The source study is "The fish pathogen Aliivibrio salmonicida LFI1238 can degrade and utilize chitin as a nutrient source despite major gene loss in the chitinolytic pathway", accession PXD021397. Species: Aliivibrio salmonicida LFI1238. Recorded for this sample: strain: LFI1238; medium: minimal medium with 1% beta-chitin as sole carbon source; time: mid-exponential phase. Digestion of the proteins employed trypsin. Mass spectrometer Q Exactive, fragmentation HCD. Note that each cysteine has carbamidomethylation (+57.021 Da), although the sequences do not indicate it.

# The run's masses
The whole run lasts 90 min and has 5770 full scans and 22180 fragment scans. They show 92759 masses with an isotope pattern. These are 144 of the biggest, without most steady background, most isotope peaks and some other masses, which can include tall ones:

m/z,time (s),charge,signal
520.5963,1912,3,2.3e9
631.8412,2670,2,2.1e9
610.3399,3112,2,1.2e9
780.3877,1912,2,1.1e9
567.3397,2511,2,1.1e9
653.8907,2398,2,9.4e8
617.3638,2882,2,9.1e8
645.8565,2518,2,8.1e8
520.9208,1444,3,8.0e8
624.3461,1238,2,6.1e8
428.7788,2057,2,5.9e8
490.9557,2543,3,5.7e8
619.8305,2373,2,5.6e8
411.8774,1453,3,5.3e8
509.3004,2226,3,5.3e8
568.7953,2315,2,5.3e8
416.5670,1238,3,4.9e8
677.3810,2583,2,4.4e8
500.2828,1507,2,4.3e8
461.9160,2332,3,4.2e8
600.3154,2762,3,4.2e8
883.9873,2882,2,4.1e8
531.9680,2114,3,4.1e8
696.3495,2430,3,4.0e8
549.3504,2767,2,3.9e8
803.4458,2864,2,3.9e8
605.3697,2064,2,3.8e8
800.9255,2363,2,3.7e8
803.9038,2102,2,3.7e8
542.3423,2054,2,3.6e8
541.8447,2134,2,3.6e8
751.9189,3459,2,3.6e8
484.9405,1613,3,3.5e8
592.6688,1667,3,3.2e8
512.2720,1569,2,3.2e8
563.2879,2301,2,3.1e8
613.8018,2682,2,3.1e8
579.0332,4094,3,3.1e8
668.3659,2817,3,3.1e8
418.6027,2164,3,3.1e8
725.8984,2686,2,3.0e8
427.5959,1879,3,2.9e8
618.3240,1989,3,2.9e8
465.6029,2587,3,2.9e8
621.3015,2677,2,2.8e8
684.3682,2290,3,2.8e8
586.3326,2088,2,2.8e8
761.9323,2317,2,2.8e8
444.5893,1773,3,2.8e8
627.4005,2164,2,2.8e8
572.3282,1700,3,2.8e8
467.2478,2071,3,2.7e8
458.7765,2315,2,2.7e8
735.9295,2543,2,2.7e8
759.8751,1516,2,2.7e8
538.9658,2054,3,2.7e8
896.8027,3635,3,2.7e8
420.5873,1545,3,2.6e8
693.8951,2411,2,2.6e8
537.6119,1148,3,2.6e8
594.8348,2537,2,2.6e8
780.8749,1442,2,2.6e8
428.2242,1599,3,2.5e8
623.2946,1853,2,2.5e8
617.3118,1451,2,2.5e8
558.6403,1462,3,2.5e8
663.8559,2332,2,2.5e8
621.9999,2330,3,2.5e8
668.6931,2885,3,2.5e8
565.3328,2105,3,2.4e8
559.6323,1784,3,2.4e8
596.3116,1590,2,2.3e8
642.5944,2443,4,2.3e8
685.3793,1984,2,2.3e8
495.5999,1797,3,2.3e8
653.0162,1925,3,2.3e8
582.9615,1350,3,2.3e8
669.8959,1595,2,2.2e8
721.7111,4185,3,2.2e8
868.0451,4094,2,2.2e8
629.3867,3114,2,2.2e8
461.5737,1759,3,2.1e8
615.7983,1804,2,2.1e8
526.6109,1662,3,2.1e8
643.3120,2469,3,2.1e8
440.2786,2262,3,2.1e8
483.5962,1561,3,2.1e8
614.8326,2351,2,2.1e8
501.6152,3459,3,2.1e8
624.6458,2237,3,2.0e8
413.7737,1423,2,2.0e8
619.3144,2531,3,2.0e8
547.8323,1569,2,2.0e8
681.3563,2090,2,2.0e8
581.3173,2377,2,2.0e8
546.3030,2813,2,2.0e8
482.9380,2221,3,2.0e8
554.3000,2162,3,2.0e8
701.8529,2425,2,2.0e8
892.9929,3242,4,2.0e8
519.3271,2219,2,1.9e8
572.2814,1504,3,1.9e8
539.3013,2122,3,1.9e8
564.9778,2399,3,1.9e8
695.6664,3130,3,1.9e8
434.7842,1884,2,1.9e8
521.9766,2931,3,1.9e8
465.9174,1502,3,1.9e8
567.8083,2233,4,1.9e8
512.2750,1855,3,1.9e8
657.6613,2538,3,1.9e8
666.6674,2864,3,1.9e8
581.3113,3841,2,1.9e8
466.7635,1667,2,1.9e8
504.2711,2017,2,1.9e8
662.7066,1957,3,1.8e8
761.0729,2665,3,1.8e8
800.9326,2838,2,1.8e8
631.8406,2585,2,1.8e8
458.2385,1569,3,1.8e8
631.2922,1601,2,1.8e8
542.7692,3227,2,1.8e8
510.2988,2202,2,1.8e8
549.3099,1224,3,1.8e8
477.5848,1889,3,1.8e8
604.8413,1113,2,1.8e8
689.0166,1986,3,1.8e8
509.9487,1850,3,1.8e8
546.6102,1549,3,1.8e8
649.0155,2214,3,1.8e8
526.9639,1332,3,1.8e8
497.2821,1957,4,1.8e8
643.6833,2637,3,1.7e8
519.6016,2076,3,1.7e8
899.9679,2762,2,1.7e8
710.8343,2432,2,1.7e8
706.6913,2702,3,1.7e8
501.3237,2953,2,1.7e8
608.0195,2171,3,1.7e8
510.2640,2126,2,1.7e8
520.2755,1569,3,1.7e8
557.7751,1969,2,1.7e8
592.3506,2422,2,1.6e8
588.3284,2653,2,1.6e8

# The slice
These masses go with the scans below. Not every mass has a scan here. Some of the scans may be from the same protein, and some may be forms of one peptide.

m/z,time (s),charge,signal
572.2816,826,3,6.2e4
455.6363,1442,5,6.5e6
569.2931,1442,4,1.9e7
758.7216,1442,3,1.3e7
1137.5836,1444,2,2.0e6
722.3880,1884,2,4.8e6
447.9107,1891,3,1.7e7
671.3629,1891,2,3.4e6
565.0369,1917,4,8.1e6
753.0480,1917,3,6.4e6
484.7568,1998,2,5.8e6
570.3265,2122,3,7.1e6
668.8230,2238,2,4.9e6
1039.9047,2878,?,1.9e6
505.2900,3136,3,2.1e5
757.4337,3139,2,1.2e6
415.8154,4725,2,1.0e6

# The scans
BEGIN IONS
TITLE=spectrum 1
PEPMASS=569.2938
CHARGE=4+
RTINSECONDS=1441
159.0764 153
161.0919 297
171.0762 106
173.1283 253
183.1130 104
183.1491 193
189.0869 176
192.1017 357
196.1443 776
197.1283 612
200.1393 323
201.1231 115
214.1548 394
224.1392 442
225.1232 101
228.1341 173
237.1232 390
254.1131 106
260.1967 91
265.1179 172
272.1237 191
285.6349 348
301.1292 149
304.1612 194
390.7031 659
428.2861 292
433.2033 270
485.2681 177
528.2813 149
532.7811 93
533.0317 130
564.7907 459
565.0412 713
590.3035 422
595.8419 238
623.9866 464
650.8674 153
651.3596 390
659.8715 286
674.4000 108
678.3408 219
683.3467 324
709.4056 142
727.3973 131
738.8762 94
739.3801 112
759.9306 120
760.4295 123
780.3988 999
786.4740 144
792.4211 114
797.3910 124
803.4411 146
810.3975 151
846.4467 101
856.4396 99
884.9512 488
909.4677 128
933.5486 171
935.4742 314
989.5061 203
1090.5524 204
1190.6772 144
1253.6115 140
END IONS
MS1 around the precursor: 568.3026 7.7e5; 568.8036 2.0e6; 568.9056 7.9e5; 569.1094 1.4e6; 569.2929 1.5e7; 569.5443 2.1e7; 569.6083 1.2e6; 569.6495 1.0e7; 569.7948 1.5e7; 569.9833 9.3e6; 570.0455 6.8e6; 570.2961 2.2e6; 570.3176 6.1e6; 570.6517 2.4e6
Plausible peptides:
* QLYTGEELREFKPLHERE [almost certain]
Protein: Citrate synthase (gltA, B6EHU9)
Assignments:
y2 +RE 304.1612
y3 +E 433.2033
y4^2+ +H 285.6349
y5 +L 683.3467
y6 +P 780.3988
y6^2+ 390.7031
y8^2+ +FK 528.2813
y11^2+ +LRE 727.3973
y11^3+ 485.2681
y13^2+ +EE 856.4396
y14^2+ +G 884.9512
y14^3+ 590.3035
y15^2+ +T 935.4742
y15^3+ 623.9866
y16^3+ +Y 678.3408
b9 1090.5524
b2-H2O 224.1392
b2-NH3 225.1232
b12-H2O^2+ 738.8762
a2 214.1548
precursor-H2O^4+ 564.7907
precursor-NH3^4+ 565.0412
internal-TG 159.0764
internal-YT-CO 237.1232
internal-YT 265.1179
b12-H2O^2+ 13C 739.3801

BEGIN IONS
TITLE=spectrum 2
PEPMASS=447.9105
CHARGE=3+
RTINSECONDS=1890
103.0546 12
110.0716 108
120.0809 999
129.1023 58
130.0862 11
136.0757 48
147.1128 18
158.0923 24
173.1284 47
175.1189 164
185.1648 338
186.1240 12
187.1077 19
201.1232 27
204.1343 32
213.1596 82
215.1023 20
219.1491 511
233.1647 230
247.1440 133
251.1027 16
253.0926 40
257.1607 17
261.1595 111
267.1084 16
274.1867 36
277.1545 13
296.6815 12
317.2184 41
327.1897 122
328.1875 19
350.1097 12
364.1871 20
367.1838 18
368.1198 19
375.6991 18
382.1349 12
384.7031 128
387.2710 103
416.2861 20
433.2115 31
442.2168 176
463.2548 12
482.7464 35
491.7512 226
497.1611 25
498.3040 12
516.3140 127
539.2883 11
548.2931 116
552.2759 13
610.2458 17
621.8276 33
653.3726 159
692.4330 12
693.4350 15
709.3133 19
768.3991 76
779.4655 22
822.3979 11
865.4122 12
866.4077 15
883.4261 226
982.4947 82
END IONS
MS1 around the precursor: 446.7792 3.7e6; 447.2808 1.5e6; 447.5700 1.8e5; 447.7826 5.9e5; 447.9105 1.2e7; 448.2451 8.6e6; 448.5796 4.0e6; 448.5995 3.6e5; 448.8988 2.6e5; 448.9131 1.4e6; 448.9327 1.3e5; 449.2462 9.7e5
Plausible peptides:
* VFLVDDHELVR [almost certain]
Protein: Response regulator VarA (varA, B6EI87)
Assignments:
y1 +R 175.1189
y2 +V 274.1867
y3 +L 387.2710
y4 +E 516.3140
y5 +H 653.3726
y5^2+ 327.1897
y6 +D 768.3991
y6^2+ 384.7031
y7 +D 883.4261
y7^2+ 442.2168
y8 +V 982.4947
y8^2+ 491.7512
y9^2+ +L 548.2931
y10^2+ +F 621.8276
b2 +VF 247.1440
y1-NH3 158.0923
y2-NH3 257.1607
y4-H2O 498.3040
y6-H2O^2+ 375.6991
y7-H2O 865.4122
y7-NH3 866.4077
y7-H2O^2+ 433.2115
y8-H2O^2+ 482.7464
y9-H2O^2+ 539.2883
a2 219.1491
internal-LV-CO 185.1648
internal-VD-CO 187.1077
internal-LV 213.1596
internal-VD 215.1023
internal-FL-CO 233.1647
internal-DH 253.0926
internal-FL 261.1595
internal-HE 267.1084
internal-LVD 328.1875
internal-DDH 368.1198
internal-DHE 382.1349
internal-DDHE 497.1611
imm(H) 110.0716
imm(F) 120.0809
Probable second peptide in the scan: ISYLVLGK [z=2] - y1 147.1128, b2 201.1232, y2 204.1343, y3 317.2184, b3 364.1871, y4 416.2861, y6 692.4330, y7 779.4655

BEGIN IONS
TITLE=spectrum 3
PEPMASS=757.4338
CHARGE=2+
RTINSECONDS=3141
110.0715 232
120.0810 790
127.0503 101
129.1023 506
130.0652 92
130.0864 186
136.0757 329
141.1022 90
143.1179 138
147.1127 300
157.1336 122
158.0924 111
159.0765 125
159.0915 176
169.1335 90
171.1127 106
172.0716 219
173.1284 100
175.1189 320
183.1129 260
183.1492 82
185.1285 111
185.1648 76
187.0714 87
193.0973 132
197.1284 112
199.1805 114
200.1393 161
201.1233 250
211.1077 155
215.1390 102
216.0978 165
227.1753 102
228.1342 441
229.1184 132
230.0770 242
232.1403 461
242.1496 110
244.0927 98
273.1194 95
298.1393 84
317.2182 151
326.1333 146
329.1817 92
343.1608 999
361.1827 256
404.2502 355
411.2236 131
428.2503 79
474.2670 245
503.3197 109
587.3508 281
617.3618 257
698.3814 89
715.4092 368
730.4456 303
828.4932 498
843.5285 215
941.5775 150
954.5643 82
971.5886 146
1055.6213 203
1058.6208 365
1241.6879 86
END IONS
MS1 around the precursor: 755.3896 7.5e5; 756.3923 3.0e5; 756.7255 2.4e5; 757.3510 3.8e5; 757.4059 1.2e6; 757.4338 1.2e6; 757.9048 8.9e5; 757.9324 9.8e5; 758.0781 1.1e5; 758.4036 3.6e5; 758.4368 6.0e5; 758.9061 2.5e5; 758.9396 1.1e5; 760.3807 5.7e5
Plausible peptides:
* LNDLSQLLNVSGLK [almost certain]
Protein: Ethanolamine utilization protein EutQ (VSAL_I1489, B6EL74)
Assignments:
y1 +K 147.1127
y3 +GL 317.2182
y4 +S 404.2502
y5 +V 503.3197
y6 +N 617.3618
y7 +L 730.4456
y8 +L 843.5285
y9 +Q 971.5886
y10 +S 1058.6208
b2 +LN 228.1342
b3 +D 343.1608
y1-H2O 129.1023
y1-NH3 130.0864
y9-NH3 954.5643
b2-NH3 211.1077
b3-NH3 326.1333
a2 200.1393
internal-LSQ 329.1817
Probable second peptide in the scan: GNTGENLLQLLEGR [z=2] - b2 172.0716, y1 175.1189, y2 232.1403, b3 273.1194, y3 361.1827, y4 474.2670, y5 587.3508, y6 715.4092, y7 828.4932, y8 941.5775, y9 1055.6213, y11 1241.6879

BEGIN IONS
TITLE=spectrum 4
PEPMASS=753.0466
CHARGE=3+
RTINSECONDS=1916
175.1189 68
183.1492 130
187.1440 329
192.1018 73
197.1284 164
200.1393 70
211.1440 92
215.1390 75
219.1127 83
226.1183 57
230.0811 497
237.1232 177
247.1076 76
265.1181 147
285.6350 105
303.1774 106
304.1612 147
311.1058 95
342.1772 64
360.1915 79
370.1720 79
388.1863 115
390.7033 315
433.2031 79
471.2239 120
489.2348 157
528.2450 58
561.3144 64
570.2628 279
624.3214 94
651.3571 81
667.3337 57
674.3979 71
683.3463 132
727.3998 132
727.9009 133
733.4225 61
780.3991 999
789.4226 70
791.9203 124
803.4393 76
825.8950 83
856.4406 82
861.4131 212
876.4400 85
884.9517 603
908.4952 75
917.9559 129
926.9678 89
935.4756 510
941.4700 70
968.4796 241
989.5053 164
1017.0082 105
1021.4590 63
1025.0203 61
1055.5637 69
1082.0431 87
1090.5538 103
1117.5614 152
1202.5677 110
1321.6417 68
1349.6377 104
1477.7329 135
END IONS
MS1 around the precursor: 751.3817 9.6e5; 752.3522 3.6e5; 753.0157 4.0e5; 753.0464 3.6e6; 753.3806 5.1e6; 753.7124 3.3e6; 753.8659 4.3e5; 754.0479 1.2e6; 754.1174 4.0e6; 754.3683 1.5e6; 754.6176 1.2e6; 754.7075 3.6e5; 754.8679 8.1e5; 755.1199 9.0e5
Compared with scan 1, this peptide measures about 17.03 Da lighter. Recurring here: that scan's y4^2+, y5, y6, y6^2+, y11^2+, y13^2+, y14^2+ and y15^2+.
Plausible peptides:
* [Gln->pyro-Glu]-QLYTGEELREFKPLHERE [almost certain]
Protein: Citrate synthase (gltA, B6EHU9)
Assignments:
y2 +RE 304.1612
y3 +E 433.2031
y4 +H 570.2628
y4^2+ 285.6350
y5 +L 683.3463
y5^2+ 342.1772
y6 +P 780.3991
y6^2+ 390.7033
y7 +K 908.4952
y8 +F 1055.5637
y11^2+ +LRE 727.3998
y12^2+ +E 791.9203
y13^2+ +E 856.4406
y14^2+ +G 884.9517
y15^2+ +T 935.4756
y16^2+ +Y 1017.0082
b3 +[Gln->pyro-Glu]-QLY 388.1863
b4 +T 489.2348
b10 1202.5677
b11 +F 1349.6377
b12 +K 1477.7329
y14-NH3^2+ 876.4400
y15-NH3^2+ 926.9678
b3-H2O 370.1720
b4-H2O 471.2239
b5-H2O 528.2450
b16-H2O^2+ 968.4796
a2 197.1284
a3 360.1915
a11 1321.6417
internal-PL-CO 183.1492
internal-PL 211.1440
internal-YT-CO 237.1232
internal-YT-H2O 247.1076
internal-YT 265.1181
internal-REFK 561.3144
y11^2+ 13C 727.9009

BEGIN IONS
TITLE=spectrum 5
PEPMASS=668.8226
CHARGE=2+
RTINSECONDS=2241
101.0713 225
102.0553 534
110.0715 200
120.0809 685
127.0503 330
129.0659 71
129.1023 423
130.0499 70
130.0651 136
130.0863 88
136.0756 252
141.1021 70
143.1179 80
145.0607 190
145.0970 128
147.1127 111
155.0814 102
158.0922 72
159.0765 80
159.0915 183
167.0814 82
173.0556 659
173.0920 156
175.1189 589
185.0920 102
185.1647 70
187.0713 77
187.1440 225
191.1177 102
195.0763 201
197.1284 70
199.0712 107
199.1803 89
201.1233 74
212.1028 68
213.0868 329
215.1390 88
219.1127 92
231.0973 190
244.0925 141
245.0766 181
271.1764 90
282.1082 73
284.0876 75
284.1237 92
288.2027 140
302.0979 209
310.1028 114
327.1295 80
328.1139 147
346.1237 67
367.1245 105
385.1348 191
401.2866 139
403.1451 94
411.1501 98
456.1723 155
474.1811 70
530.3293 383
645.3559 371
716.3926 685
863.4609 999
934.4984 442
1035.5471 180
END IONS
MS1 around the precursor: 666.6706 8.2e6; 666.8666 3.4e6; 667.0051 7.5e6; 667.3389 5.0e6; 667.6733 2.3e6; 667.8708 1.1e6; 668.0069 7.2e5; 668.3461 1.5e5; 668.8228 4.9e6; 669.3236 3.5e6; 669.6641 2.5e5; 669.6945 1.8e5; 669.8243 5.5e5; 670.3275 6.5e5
Plausible peptides: none found

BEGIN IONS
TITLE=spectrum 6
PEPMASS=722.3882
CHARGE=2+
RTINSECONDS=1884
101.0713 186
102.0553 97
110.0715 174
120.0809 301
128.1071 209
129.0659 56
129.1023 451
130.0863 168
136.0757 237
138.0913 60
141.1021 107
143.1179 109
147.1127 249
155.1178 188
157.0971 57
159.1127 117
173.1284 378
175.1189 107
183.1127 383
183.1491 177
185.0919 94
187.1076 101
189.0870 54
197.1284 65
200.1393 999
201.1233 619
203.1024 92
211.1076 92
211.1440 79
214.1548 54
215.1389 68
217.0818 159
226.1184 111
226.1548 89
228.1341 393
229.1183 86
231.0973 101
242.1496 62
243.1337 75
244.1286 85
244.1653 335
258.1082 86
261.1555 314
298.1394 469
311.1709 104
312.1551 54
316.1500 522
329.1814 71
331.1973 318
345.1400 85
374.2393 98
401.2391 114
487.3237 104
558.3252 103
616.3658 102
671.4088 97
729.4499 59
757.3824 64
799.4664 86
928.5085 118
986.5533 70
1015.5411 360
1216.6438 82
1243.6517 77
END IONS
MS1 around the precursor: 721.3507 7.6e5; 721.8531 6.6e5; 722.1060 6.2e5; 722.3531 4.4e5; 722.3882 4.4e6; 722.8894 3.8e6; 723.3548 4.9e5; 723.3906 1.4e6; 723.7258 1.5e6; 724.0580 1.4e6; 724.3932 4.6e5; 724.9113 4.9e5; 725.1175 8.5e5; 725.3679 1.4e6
Plausible peptides:
* VTDISEQLNLSPK [almost certain]
Protein: Response regulator VarA (varA, B6EI87)
Assignments:
y1 +K 147.1127
y2 +P 244.1653
y3 +S 331.1973
y5 +NL 558.3252
y6 +L 671.4088
y7 +Q 799.4664
y8 +E 928.5085
y9 +S 1015.5411
y11 +DI 1243.6517
b2 +VT 201.1233
b3 +D 316.1500
y1-H2O 129.1023
y1-NH3 130.0863
y2-H2O 226.1548
b2-H2O 183.1127
b3-H2O 298.1394
a2 173.1284
internal-SEQ 345.1400
imm(Q) 101.0713
imm(E) 102.0553

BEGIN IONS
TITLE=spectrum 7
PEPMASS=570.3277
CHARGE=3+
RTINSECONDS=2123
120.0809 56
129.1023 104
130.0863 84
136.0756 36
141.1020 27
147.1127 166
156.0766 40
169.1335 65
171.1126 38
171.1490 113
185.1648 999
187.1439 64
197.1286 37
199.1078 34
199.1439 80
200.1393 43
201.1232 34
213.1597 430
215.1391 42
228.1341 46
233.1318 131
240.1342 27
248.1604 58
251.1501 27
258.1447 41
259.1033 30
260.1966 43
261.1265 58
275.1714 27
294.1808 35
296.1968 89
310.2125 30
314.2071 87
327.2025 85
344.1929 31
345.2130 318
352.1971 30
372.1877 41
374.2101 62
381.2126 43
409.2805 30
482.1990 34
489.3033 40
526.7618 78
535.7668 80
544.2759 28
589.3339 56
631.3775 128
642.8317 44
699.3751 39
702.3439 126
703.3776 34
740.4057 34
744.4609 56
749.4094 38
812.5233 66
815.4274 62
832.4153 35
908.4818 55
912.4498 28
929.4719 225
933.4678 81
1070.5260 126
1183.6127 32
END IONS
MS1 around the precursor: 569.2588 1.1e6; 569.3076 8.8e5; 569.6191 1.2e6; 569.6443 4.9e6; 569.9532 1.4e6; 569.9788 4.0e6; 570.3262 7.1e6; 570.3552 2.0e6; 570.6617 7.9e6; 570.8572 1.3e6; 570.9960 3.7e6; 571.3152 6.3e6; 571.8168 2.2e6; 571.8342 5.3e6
Plausible peptides:
* VIVLTIHTENPFPTK [almost certain]
Protein: Response regulator VarA (varA, B6EI87)
Assignments:
y1 +K 147.1127
y2 +T 248.1604
y3 +P 345.2130
y5 +PF 589.3339
y6 +N 703.3776
y7 +E 832.4153
y8 +T 933.4678
y9 +H 1070.5260
y9^2+ 535.7668
y10 +I 1183.6127
y11^2+ +T 642.8317
y12^2+ +L 699.3751
b2 +VI 213.1597
y1-H2O 129.1023
y1-NH3 130.0863
y3-H2O 327.2025
y9-H2O^2+ 526.7618
a2 185.1648
internal-PT-CO 171.1126
internal-LT-CO 187.1439
internal-LT-H2O 197.1286
internal-PT 199.1078
internal-LT 215.1391
internal-IH 251.1501
internal-VLT-H2O 296.1968
internal-VLT 314.2071
internal-TIH 352.1971
internal-HTEN 482.1990
imm(F) 120.0809

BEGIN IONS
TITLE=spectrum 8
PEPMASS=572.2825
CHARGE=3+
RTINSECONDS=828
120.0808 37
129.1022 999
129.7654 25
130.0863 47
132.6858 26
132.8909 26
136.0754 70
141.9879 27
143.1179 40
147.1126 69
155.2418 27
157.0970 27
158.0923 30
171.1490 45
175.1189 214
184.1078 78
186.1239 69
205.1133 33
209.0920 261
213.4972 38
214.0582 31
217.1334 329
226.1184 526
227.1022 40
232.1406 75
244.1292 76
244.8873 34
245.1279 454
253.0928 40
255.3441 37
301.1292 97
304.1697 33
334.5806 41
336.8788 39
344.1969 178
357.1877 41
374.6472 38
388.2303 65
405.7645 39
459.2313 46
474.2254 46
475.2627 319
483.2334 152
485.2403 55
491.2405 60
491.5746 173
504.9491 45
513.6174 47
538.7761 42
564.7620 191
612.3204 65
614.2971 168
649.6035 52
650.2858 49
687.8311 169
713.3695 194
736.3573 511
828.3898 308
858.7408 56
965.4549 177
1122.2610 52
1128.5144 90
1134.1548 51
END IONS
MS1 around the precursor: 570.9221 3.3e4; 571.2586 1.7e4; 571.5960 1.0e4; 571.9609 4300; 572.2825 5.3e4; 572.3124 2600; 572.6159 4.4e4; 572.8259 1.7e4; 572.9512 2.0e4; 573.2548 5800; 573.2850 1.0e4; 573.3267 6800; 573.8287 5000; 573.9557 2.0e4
Plausible peptides:
* DKPFVYHDTHSGVGR [almost certain]
Protein: Ribosomal RNA large subunit methyltransferase J (rlmJ, B6EP80)
Assignments:
y1 +R 175.1189
y2 +G 232.1406
y4 +GV 388.2303
y5 +S 475.2627
y6 +H 612.3204
y7 +T 713.3695
y7^2+ 357.1877
y8 +D 828.3898
y9 +H 965.4549
y9^2+ 483.2334
y10 +Y 1128.5144
y10^2+ 564.7620
y11^2+ +V 614.2971
y12^2+ +F 687.8311
y13^2+ +P 736.3573
y13^3+ 491.2405
b2 +DK 244.1292
y1-NH3 158.0923
y9-H2O^2+ 474.2254
b2-H2O 226.1184
b2-NH3 227.1022
internal-GV-CO 129.1022
internal-GV 157.0970
internal-PF-CO 217.1334
internal-PF 245.1279
internal-HD 253.0928
internal-YH 301.1292
internal-PFV 344.1969
imm(F) 120.0808
imm(Y) 136.0754

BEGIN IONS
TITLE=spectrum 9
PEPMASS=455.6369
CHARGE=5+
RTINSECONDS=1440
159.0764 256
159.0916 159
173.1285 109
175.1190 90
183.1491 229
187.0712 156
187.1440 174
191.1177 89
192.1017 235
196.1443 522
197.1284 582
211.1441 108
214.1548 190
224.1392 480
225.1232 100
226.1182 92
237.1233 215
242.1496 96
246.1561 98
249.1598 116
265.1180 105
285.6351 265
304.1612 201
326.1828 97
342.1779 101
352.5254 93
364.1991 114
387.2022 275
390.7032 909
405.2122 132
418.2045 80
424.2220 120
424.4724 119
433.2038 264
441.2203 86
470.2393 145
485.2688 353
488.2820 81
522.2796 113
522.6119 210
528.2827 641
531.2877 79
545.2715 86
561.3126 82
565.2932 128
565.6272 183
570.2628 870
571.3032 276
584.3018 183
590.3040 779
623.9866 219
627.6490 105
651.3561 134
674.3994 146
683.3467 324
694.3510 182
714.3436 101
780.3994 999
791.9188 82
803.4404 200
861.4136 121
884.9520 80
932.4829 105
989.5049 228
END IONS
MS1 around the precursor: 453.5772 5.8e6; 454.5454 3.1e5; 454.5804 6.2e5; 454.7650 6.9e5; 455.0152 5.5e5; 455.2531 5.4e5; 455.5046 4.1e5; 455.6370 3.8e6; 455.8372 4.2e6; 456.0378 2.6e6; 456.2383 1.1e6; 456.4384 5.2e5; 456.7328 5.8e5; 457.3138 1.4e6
The same neutral mass as scan 1, in a different charge state and at about the same time. Shared peaks include that scan's y5, y6, y6^2+, y8^2+, y11^3+, y14^2+, y14^3+ and y15^3+.
Plausible peptides:
* QLYTGEELREFKPLHERE [almost certain]
Protein: Citrate synthase (gltA, B6EHU9)
Assignments:
y2 +RE 304.1612
y3 +E 433.2038
y4 +H 570.2628
y4^2+ 285.6351
y5 +L 683.3467
y5^2+ 342.1779
y6 +P 780.3994
y6^2+ 390.7032
y8^2+ +FK 528.2827
y8^3+ 352.5254
y11^3+ +LRE 485.2688
y12^2+ +E 791.9188
y14^2+ +GE 884.9520
y14^3+ 590.3040
y15^3+ +T 623.9866
b2 +QL 242.1496
b3 +Y 405.2122
b2-H2O 224.1392
b2-NH3 225.1232
b3-H2O 387.2022
b5-H2O 545.2715
a2 214.1548
internal-TG 159.0764
internal-PL-CO 183.1491
internal-GE 187.0712
internal-PL 211.1441
internal-YT-CO 237.1233
internal-YT 265.1180
internal-REFK 561.3126

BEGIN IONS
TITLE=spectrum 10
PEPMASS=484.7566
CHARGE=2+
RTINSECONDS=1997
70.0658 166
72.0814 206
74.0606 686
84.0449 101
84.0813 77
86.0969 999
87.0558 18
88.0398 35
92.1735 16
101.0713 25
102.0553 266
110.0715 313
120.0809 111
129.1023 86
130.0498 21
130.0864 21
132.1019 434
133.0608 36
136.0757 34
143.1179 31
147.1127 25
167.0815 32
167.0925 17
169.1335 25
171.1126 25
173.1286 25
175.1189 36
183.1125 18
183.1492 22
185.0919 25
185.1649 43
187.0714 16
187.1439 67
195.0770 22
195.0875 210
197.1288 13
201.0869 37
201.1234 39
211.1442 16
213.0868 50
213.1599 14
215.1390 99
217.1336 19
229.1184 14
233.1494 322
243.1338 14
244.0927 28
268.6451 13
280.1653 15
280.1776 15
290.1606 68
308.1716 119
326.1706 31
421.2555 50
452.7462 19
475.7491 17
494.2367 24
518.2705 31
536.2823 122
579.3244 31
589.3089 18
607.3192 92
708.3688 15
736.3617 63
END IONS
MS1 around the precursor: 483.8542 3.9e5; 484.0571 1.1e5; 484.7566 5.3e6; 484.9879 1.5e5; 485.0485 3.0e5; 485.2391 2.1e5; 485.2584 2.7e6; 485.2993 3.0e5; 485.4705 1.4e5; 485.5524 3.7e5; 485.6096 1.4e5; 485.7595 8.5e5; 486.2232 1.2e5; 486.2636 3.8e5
Plausible peptides:
* HGILDAETL [almost certain]
Protein: Response regulator VarA (varA, B6EI87)
Assignments:
y1 +L 132.1019
y2 +T 233.1494
b2 +HG 195.0875
b3 +I 308.1716
b4 +L 421.2555
b5 +D 536.2823
b5^2+ 268.6451
b6 +A 607.3192
b7 +E 736.3617
y2-H2O 215.1390
b3-H2O 290.1606
b5-H2O 518.2705
b6-H2O 589.3089
a2 167.0925
a3 280.1776
a6 579.3244
a7 708.3688
precursor-H2O^2+ 475.7491
internal-GI-CO 143.1179
internal-GI 171.1126
internal-DA 187.0714
internal-AE 201.0869
internal-LD-CO 201.1234
internal-LD 229.1184
imm(T) 74.0606
imm(E-H2O) 84.0449
imm(L/I) 86.0969
imm(D) 88.0398
imm(E) 102.0553
imm(H) 110.0715

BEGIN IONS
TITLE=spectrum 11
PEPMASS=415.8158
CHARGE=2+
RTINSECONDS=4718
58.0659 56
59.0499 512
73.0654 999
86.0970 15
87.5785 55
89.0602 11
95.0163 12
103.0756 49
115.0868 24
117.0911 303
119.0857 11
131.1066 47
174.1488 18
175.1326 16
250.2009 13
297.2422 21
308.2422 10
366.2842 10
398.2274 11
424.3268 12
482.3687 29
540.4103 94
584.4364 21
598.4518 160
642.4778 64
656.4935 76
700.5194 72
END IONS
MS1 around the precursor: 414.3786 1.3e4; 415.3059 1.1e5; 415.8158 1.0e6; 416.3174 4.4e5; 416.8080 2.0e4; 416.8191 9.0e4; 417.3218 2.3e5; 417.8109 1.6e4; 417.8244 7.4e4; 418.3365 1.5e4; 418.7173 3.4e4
Plausible peptides: unassigned

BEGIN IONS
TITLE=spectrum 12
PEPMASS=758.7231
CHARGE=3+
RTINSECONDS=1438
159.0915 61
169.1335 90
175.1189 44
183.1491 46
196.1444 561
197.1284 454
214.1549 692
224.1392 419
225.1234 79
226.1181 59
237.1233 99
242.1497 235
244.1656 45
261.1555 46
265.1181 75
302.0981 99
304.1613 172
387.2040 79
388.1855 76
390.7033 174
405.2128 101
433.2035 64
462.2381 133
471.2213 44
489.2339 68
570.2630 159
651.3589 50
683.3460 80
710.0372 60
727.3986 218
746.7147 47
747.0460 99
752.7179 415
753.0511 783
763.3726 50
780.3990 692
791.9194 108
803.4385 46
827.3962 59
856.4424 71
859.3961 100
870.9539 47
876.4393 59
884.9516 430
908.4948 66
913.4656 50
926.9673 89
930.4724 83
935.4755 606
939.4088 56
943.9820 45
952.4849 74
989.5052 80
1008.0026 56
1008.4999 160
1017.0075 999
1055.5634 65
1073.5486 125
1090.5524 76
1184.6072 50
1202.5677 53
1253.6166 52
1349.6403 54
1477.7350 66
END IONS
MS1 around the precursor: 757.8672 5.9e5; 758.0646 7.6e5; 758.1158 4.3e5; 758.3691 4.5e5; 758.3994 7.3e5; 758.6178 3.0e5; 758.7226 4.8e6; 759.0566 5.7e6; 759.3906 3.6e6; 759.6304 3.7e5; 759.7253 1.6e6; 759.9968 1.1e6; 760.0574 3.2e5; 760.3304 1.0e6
The same neutral mass as scan 9, in a different charge state and at about the same time. Recurring here: scan 9's y2, y3, y4, y5, y6, y6^2+, y12^2+ and y14^2+.
Plausible peptides:
* QLYTGEELREFKPLHERE [almost certain]
Protein: Citrate synthase (gltA, B6EHU9)
Assignments:
y2 +RE 304.1613
y3 +E 433.2035
y4 +H 570.2630
y5 +L 683.3460
y6 +P 780.3990
y6^2+ 390.7033
y7 +K 908.4948
y8 +F 1055.5634
y9 +E 1184.6072
y11^2+ +LR 727.3986
y12^2+ +E 791.9194
y13^2+ +E 856.4424
y14^2+ +G 884.9516
y15^2+ +T 935.4755
y16^2+ +Y 1017.0075
y17^2+ +L 1073.5486
b2 +QL 242.1497
b3 +Y 405.2128
b9 1090.5524
y6-NH3 763.3726
y14-NH3^2+ 876.4393
y15-NH3^2+ 926.9673
y16-H2O^2+ 1008.0026
y16-NH3^2+ 1008.4999
b2-H2O 224.1392
b2-NH3 225.1234
b3-H2O 387.2040
b3-NH3 388.1855
b4-NH3 489.2339
b10-NH3 1202.5677
b11-NH3 1349.6403
b12-NH3 1477.7350
a2 214.1549
precursor-H2O^3+ 752.7179
precursor-NH3^3+ 753.0511
internal-YT-CO 237.1233
internal-YT 265.1181

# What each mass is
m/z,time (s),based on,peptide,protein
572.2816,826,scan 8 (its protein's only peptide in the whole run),DKPFVYHDTHSGVGR,rlmJ (rests on one peptide)
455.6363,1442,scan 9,QLYTGEELREFKPLHERE,gltA
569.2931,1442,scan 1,QLYTGEELREFKPLHERE,gltA
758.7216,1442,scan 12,QLYTGEELREFKPLHERE,gltA
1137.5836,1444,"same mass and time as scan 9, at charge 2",QLYTGEELREFKPLHERE,gltA
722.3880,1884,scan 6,VTDISEQLNLSPK,varA
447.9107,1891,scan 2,VFLVDDHELVR,varA
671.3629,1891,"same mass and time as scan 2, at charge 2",VFLVDDHELVR,varA
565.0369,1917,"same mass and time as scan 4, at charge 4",[Gln->pyro-Glu]-QLYTGEELREFKPLHERE,gltA
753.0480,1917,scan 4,[Gln->pyro-Glu]-QLYTGEELREFKPLHERE,gltA
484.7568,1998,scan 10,HGILDAETL,varA
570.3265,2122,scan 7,VIVLTIHTENPFPTK,varA
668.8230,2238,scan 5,not assigned,-
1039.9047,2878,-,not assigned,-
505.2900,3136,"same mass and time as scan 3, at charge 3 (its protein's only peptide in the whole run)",LNDLSQLLNVSGLK,Ethanolamine utilization protein EutQ (B6EL74) (rests on one peptide)
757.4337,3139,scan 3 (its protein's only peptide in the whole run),LNDLSQLLNVSGLK,Ethanolamine utilization protein EutQ (B6EL74) (rests on one peptide)
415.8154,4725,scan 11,not assigned,-

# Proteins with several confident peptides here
- Scans 2, 6, 7 and 10: 4 peptides of Response regulator VarA (varA, B6EI87). These scans cover residues 4-14, 78-92, 166-178 and 206-214 of its 214 residues.